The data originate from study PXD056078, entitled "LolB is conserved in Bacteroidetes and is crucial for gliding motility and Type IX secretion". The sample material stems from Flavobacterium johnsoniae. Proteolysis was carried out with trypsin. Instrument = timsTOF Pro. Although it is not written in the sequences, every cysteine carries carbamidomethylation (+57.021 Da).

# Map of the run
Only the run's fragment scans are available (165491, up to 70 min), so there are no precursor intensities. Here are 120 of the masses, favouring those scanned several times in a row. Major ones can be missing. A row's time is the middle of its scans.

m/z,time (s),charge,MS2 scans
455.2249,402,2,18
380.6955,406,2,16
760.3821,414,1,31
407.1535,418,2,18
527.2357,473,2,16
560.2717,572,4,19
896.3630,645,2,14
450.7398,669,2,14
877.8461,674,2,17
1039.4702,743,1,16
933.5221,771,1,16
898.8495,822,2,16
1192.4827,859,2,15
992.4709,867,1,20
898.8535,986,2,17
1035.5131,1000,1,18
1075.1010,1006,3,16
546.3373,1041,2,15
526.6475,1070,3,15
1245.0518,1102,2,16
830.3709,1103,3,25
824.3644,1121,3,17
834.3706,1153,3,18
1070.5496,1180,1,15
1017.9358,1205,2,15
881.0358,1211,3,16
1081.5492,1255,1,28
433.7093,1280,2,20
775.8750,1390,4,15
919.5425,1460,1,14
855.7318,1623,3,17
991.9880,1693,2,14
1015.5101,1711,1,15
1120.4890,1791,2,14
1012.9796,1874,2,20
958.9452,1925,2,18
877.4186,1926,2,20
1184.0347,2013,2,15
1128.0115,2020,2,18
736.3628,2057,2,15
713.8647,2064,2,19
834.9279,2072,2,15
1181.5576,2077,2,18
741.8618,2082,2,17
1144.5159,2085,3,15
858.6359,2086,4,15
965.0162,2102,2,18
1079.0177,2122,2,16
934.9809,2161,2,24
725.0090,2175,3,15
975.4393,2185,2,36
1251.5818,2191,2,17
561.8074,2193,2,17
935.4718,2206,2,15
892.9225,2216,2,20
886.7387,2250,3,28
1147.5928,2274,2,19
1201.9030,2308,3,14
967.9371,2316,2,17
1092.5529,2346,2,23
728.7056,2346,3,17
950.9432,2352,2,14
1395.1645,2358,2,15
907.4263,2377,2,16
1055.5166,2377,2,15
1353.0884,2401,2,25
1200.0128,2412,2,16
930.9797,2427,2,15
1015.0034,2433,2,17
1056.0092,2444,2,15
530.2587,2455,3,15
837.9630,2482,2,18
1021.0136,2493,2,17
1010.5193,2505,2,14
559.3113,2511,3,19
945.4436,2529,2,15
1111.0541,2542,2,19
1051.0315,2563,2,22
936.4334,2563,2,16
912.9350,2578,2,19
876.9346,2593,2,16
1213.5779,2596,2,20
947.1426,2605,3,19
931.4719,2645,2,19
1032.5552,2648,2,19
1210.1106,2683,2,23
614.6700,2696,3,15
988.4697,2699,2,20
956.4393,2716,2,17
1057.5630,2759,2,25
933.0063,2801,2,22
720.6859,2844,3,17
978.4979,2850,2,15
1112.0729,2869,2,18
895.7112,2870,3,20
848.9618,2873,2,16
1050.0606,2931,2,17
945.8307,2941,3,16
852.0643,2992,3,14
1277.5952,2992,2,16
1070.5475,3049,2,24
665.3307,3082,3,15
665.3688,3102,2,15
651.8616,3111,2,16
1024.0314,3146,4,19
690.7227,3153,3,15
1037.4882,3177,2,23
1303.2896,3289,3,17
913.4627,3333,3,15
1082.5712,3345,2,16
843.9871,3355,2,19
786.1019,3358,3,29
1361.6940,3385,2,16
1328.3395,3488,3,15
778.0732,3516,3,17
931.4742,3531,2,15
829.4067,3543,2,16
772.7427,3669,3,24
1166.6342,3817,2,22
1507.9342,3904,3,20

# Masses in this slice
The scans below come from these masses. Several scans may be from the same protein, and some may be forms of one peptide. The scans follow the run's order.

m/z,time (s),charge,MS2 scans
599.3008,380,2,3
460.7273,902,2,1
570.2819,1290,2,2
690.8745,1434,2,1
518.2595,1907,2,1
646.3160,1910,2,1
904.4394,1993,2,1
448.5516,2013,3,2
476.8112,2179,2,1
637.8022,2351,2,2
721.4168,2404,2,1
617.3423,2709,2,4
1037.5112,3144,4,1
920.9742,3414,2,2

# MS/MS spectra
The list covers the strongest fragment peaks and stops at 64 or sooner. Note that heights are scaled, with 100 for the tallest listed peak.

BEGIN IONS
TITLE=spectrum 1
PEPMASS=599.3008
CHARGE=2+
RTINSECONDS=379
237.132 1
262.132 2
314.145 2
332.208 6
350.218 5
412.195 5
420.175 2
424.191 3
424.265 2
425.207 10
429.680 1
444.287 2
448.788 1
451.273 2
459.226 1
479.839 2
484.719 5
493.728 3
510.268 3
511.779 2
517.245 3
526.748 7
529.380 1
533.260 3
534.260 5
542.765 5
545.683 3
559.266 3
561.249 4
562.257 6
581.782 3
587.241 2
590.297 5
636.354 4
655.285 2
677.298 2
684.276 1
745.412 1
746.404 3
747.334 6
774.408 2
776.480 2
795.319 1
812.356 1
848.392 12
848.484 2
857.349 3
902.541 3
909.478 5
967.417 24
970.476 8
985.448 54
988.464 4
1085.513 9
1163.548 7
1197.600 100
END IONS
Call: LVHTGQHYDK
Est. probability: 0.99
Alternative assignments: nothing close
Fragment matches: prec at 1197.600 | y8 at 985.448 | y7 at 848.392 | y3 at 425.207 | y4 at 562.257 | y6 at 747.334 | b3-H2O at 332.208 | b3 at 350.218 | y9++ at 542.765 | y8-NH3++ at 484.719 | prec-H2O++ at 590.297 | b6 at 636.354 | b9-H2O++ at 517.245 | b4 at 451.273

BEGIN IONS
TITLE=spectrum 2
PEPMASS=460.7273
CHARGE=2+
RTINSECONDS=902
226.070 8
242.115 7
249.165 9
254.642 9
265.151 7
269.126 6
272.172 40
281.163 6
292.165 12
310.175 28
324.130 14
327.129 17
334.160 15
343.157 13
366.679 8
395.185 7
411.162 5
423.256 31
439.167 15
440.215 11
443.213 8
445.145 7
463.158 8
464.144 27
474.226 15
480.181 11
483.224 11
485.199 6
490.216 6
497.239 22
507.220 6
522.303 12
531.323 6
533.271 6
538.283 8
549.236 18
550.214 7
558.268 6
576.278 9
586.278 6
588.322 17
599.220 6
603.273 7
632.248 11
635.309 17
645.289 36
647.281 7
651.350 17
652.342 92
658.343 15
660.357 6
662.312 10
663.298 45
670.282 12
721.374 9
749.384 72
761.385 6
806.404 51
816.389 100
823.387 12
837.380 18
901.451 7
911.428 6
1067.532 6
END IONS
Call: NGPNDIYK
Est. probability: 0.99
Alternative assignments: nothing close
Fragment matches: y5 at 652.342 | y6 at 749.384 | y7 at 806.404 | y3 at 423.256 | y2 at 310.175 | y5-NH3 at 635.309 | internal PND at 327.129 | y2-H2O at 292.165 | b5-H2O at 480.181 | internal PNDI at 440.215 | y4 at 538.283 | y6-NH3++ at 366.679 | internal PNDIY at 603.273 | y7-NH3++ at 395.185 | b3 at 269.126

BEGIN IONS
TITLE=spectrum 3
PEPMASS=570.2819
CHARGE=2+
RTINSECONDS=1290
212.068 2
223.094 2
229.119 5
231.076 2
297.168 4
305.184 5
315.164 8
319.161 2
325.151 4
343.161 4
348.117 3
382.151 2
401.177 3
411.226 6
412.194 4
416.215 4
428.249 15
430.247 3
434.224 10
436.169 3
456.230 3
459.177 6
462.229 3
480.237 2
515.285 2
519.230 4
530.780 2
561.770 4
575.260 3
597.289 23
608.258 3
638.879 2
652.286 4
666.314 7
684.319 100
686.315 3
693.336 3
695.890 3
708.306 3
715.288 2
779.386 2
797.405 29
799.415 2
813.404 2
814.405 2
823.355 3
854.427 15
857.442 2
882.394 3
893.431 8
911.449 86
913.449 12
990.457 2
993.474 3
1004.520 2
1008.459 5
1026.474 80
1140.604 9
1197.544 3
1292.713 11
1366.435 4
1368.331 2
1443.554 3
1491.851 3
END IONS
Call: LDGGLSYETGK
Est. probability: 0.99
Alternative assignments: nothing close
Fragment matches: y6 at 684.319 | y9 at 911.449 | y10 at 1026.474 | y7 at 797.405 | y5 at 597.289 | y8 at 854.427 | y4 at 434.224 | y9-H2O at 893.431 | a4 at 315.164 | y6-H2O at 666.314 | y3 at 305.184 | y10-H2O at 1008.459 | b2 at 229.119 | b4 at 343.161 | prec-NH3++ at 561.770 | b4-H2O at 325.151 | y4-H2O at 416.215 | y9++ at 456.230 | y7-H2O at 779.386

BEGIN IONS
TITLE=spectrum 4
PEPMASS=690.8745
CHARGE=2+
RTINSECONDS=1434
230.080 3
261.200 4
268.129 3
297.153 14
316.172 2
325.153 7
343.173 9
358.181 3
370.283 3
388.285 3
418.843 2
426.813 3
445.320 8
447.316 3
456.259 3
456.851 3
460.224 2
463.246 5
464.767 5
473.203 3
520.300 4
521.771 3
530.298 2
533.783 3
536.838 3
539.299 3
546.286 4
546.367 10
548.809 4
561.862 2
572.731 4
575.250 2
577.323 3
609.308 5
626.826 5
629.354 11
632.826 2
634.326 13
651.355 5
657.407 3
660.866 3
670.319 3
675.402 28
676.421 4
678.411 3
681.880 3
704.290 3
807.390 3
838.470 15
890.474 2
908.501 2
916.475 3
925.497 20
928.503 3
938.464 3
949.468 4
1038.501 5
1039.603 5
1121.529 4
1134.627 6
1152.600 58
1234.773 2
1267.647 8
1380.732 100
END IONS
Relative to scan 3, this peptide measures about 241.19 Da heavier. Moved by the same mass: scan 3's y3 to 546.367 (y5 here), y4 to 675.402 (y6 here), y5 to 838.470 (y7 here), y6 to 925.497 (y8 here), y10 to 1267.647 (y12 here).
Call: LDGGLSYETGKIK
Est. probability: 0.99
Alternative assignments: nothing close
Fragment matches: prec at 1380.732 | y6 at 675.402 | y8 at 925.497 | y7 at 838.470 | y12++ at 634.326 | y5 at 546.367 | y4 at 445.320 | y12 at 1267.647 | b4-H2O at 325.153 | y11-H2O at 1134.627 | b12-NH3++ at 609.308 | y8++ at 463.246 | b11 at 1121.529 | prec-H2O++ at 681.880 | y3-H2O at 370.283 | b3-H2O at 268.129 | y10-H2O++ at 539.299 | y3 at 388.285

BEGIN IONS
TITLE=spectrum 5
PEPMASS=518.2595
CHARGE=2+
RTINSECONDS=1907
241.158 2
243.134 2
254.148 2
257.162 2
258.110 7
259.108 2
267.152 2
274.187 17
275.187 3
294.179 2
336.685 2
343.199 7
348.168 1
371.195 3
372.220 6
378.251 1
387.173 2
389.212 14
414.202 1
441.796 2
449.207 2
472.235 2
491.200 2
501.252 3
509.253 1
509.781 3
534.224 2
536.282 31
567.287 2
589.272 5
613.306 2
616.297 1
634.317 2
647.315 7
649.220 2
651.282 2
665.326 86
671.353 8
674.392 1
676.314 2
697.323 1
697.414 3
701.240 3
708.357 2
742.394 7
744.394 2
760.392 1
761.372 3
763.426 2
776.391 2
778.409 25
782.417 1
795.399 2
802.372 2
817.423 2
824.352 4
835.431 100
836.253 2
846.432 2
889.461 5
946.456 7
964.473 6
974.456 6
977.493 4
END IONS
Call: AEGIEFDVR
Est. probability: 0.99
Alternative assignments: nothing close
Fragment matches: y7 at 835.431 | y5 at 665.326 | y4 at 536.282 | y6 at 778.409 | y2 at 274.187 | y3 at 389.212 | y8-H2O at 946.456 | a4 at 343.199 | b3 at 258.110 | y8 at 964.473 | b4 at 371.195 | y7-H2O at 817.423 | internal IE at 243.134 | y2-NH3 at 257.162 | prec-H2O++ at 509.253 | y6-H2O at 760.392

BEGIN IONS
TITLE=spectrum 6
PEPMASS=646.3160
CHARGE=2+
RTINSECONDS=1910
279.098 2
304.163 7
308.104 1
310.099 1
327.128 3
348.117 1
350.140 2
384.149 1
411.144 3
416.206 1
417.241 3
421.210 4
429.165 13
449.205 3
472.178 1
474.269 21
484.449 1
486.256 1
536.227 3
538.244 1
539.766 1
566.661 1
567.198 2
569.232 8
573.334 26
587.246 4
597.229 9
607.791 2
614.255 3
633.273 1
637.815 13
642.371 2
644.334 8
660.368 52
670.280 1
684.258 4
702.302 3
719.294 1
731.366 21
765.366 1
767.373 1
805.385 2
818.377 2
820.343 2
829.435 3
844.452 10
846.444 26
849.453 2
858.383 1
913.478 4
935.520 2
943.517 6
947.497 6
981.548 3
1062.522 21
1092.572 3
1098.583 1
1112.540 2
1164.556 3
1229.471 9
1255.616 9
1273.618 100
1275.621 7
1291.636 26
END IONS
Call: QTDTWSVGLER
Est. probability: 0.99
Alternative assignments: nothing close
Fragment matches: y6 at 660.368 | y7 at 846.444 | prec at 1291.636 | y5 at 573.334 | y9 at 1062.522 | y4 at 474.269 | prec-NH3++ at 637.815 | b4-NH3 at 429.165 | y2 at 304.163 | y8 at 947.497 | y7-NH3 at 829.435 | b3-H2O at 327.128 | b5-H2O at 614.255 | y3 at 417.241 | b7 at 818.377 | b6 at 719.294

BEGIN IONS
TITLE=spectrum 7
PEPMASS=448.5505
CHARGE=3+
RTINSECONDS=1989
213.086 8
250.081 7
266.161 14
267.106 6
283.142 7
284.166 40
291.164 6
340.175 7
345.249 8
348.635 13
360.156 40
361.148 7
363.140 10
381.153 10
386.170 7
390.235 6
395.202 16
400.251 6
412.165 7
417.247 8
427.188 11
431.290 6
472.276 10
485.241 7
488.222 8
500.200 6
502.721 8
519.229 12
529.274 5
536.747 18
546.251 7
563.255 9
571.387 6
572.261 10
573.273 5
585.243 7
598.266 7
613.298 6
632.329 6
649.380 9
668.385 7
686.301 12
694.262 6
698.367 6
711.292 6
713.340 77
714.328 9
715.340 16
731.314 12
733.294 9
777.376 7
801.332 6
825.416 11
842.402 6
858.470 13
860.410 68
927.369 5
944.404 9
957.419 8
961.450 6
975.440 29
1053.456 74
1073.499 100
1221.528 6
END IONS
Call: ISAPDFWNEHK
Est. probability: 0.99
Alternative assignments: nothing close
Fragment matches: y5 at 713.340 | y6 at 860.410 | internal PDF at 360.156 | y7 at 975.440 | y8++ at 536.747 | y3-H2O at 395.202 | y2-H2O at 266.161 | internal NEH at 381.153 | y9++ at 572.261 | internal NEH-H2O at 363.140 | y9-H2O++ at 563.255 | y7-H2O at 957.419 | y7++ at 488.222 | b6-H2O at 613.298 | y6-H2O at 842.402

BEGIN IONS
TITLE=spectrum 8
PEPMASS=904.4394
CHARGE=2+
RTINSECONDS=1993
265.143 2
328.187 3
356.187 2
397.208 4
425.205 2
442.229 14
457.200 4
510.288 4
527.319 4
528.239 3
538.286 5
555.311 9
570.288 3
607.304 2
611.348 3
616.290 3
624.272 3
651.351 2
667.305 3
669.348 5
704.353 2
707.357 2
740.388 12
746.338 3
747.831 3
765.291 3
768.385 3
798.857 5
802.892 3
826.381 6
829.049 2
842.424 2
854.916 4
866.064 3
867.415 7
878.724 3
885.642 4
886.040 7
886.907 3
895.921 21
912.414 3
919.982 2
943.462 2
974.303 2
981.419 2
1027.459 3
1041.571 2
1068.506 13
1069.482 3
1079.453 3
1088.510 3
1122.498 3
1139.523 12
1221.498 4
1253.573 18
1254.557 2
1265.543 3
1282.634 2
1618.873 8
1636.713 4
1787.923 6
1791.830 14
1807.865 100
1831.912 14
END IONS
Call: VIDNINASNYDDDIVK
Est. probability: 0.99
Alternative assignments: nothing close
Fragment matches: prec at 1807.865 | prec-NH3++ at 895.921 | y11 at 1253.573 | b4 at 442.229 | b7 at 740.388 | y10 at 1139.523 | b5 at 555.311 | y7 at 867.415 | b5-NH3 at 538.286 | b6 at 669.348 | y15++ at 854.916 | a5 at 527.319 | b3 at 328.187 | y10-NH3 at 1122.498 | y6 at 704.353 | b4-NH3 at 425.205 | b6-H2O at 651.351

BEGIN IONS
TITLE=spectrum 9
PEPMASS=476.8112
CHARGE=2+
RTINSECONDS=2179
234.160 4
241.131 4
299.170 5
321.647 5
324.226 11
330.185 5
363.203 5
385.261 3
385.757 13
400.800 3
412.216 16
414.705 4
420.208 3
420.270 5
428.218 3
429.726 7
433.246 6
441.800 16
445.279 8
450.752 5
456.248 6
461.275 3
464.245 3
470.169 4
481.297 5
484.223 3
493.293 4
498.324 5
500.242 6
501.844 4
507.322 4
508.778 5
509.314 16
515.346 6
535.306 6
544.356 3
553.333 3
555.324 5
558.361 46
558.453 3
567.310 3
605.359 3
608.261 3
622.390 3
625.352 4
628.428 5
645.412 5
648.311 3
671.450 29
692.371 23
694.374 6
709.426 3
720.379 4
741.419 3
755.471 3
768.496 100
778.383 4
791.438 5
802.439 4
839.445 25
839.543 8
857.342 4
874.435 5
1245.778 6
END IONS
Call: IAPIINAIK
Est. probability: 0.99
Alternative assignments: nothing close
Fragment matches: y7 at 768.496 | y5 at 558.361 | y6 at 671.450 | internal PII at 324.226 | y8 at 839.543 | y4 at 445.279 | internal INA at 299.170 | y8++ at 420.270 | b6 at 622.390 | b6-NH3 at 605.359

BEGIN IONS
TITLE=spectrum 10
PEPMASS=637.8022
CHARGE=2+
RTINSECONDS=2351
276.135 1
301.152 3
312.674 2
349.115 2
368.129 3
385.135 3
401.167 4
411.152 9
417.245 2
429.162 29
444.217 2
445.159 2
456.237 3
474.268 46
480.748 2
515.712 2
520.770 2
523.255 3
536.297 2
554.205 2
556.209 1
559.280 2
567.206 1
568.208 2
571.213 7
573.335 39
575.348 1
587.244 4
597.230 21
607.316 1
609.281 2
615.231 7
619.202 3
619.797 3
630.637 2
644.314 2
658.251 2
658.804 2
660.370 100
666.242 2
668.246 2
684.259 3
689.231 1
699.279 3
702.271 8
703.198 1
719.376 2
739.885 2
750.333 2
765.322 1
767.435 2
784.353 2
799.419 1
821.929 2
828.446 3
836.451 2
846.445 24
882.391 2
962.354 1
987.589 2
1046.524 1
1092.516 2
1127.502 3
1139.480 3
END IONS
Compared with scan 6, the neutral mass is about 17.03 Da lighter. The peaks in common include that scan's y3, y4, y5, y6 and y7. Shifted by that mass: that scan's b6 to 702.271.
Call: [-17.0265]-QTDTWSVGLER
Est. probability: 0.99
Alternative assignments: nothing close
Fragment matches: y6 at 660.370 | y4 at 474.268 | y5 at 573.335 | b4 at 429.162 | y7 at 846.445 | b5-H2O at 597.230 | b4-H2O at 411.152 | b6 at 702.271 | a4 at 401.167 | y9-NH3++ at 523.255 | b6-H2O at 684.259 | y3 at 417.245

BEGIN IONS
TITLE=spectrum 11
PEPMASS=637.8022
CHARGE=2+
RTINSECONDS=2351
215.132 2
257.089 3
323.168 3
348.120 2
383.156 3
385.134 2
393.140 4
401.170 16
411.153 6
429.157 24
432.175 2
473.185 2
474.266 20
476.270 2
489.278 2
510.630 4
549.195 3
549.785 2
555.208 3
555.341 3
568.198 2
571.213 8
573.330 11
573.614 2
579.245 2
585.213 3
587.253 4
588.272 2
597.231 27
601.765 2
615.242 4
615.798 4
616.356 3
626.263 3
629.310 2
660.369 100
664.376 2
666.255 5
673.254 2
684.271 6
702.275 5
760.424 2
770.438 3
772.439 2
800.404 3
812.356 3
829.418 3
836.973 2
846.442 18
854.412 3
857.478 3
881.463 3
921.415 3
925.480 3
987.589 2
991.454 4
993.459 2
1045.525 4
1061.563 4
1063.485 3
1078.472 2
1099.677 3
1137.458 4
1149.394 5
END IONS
The same precursor as scan 10 and at about the same time. Recurring here: scan 10's b4, b6, y4, y5, y6 and y7.
Call: [-17.0265]-QTDTWSVGLER
Est. probability: 0.90
Alternative assignments: nothing close
Fragment matches: y6 at 660.369 | b5-H2O at 597.231 | b4 at 429.157 | y4 at 474.266 | y7 at 846.442 | y5 at 573.330 | b4-H2O at 411.153 | b6-H2O at 684.271 | b6 at 702.275 | b5 at 615.242 | y7-NH3 at 829.418

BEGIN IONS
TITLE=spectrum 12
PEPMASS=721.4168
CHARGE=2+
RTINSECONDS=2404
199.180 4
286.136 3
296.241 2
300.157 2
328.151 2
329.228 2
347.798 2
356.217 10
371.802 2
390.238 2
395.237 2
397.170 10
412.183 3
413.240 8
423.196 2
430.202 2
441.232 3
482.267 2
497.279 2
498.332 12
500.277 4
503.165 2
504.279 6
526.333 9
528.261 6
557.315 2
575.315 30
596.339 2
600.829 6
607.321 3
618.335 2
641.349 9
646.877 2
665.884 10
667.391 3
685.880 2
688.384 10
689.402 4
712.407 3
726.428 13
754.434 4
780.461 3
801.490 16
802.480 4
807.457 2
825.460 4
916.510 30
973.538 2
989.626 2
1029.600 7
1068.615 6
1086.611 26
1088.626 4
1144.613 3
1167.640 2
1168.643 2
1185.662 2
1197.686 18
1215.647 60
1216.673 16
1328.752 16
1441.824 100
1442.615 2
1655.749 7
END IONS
Call: LLEGIDLLANDKK
Est. probability: 0.99
Alternative assignments: nothing close
Fragment matches: prec at 1441.824 | y11 at 1215.647 | y5 at 575.315 | y8 at 916.510 | y10 at 1086.611 | y12 at 1328.752 | y7 at 801.490 | a5 at 498.332 | b3 at 356.217 | b6 at 641.349 | b5 at 526.333 | b4 at 413.240 | y9 at 1029.600 | y10-H2O at 1068.615 | y4 at 504.279 | b7 at 754.434 | a2 at 199.180 | prec-H2O++ at 712.407 | y3 at 390.238 | internal LEG at 300.157 | y5-H2O at 557.315 | b11 M+1 at 1168.643 | b11 at 1167.640

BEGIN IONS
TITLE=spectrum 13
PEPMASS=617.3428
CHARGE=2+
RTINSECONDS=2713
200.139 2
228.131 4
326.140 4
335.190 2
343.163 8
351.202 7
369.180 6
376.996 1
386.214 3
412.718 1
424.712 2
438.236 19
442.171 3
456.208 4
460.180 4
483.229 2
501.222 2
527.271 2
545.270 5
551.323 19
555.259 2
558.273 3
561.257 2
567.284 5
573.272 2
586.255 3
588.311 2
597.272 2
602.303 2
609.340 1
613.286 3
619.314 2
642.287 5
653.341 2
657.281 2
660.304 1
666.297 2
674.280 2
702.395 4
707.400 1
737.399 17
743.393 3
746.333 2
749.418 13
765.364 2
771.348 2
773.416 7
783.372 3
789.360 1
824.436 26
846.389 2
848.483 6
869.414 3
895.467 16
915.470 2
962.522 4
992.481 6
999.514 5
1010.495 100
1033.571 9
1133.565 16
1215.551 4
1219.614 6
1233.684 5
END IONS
Call: VTANVFNILDK
Est. probability: 0.80
Alternative assignments: other 0.20
Fragment matches: y6 at 749.418 | y9 at 1033.571 | b4-NH3 at 369.180 | y7 at 848.483 | prec at 1233.684 | y8 at 962.522

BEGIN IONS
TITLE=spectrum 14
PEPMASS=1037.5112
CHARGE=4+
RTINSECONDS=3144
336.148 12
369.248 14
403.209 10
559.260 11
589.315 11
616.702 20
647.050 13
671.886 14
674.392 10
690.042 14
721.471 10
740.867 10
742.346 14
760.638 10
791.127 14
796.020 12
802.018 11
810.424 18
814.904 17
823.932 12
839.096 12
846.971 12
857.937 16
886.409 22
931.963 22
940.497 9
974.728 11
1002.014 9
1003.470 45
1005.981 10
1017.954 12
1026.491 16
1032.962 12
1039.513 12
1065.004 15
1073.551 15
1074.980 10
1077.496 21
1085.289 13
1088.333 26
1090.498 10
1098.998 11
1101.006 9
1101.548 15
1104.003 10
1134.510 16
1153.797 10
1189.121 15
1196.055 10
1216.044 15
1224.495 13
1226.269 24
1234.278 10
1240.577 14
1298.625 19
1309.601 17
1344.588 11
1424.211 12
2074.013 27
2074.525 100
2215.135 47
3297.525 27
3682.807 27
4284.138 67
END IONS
Call: no confident match

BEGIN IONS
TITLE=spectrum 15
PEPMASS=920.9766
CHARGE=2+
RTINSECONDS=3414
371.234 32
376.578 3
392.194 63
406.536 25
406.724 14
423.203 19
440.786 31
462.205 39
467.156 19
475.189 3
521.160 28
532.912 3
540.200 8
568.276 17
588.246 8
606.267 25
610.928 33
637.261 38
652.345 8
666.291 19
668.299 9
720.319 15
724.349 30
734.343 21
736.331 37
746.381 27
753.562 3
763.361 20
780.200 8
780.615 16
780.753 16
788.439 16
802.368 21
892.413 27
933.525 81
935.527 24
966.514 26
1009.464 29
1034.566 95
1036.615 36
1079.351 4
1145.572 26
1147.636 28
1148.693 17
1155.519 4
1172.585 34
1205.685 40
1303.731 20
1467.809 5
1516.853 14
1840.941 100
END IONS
Call: ADGMYVGLTPALFINMK
Est. probability: 0.90
Alternative assignments: nothing close
Fragment matches: y9 at 1034.566 | y8 at 933.525 | y3 at 392.194 | b6 at 637.261 | y10 at 1147.636 | y12 at 1303.731 | internal DGMY at 467.156 | y5 at 652.345

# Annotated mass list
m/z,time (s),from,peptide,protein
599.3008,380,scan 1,LVHTGQHYDK,UDP-N-acetylglucosamine 2-epimerase (A5FL47)
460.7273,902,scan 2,NGPNDIYK,TonB-dependent siderophore receptor (A5FEN2)
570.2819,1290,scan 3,LDGGLSYETGK,TonB-dependent siderophore receptor (A5FEN2)
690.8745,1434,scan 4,LDGGLSYETGKIK,TonB-dependent siderophore receptor (A5FEN2)
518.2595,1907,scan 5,AEGIEFDVR,TonB-dependent siderophore receptor (A5FEN2)
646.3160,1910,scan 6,QTDTWSVGLER,TonB-dependent siderophore receptor (A5FEN2)
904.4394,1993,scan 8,VIDNINASNYDDDIVK,Lipoprotein (A0A1M5KMV4)
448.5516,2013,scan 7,ISAPDFWNEHK,UDP-N-acetylglucosamine 2-epimerase (A5FL47)
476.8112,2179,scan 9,IAPIINAIK,UDP-N-acetylglucosamine 2-epimerase (A5FL47)
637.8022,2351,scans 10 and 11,[-17.0265]-QTDTWSVGLER,TonB-dependent siderophore receptor (A5FEN2)
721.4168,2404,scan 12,LLEGIDLLANDKK,UDP-N-acetylglucosamine 2-epimerase (A5FL47)
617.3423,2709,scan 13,VTANVFNILDK (uncertain),"TonB-dependent siderophore receptor (A5FEN2), if the peptide is right"
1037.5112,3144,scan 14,not assigned,-
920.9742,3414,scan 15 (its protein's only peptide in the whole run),ADGMYVGLTPALFINMK,Outer membrane protein beta-barrel domain-containing protein (O30487) (rests on one peptide)

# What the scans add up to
- Scans 1, 7, 9 and 12: 4 peptides of UDP-N-acetylglucosamine 2-epimerase (Fjoh_1039, A5FL47). These scans cover residues 16-24, 37-46, 187-197 and 223-235 of its 362 residues.
- Scans 2, 3, 4, 5, 6, 10 and 11: 5 peptides of TonB-dependent siderophore receptor (Fjoh_3320, A5FEN2). These scans cover residues 640-647, 655-663, 734-744 and 751-763 of its 807 residues. Scan 13 may belong here too.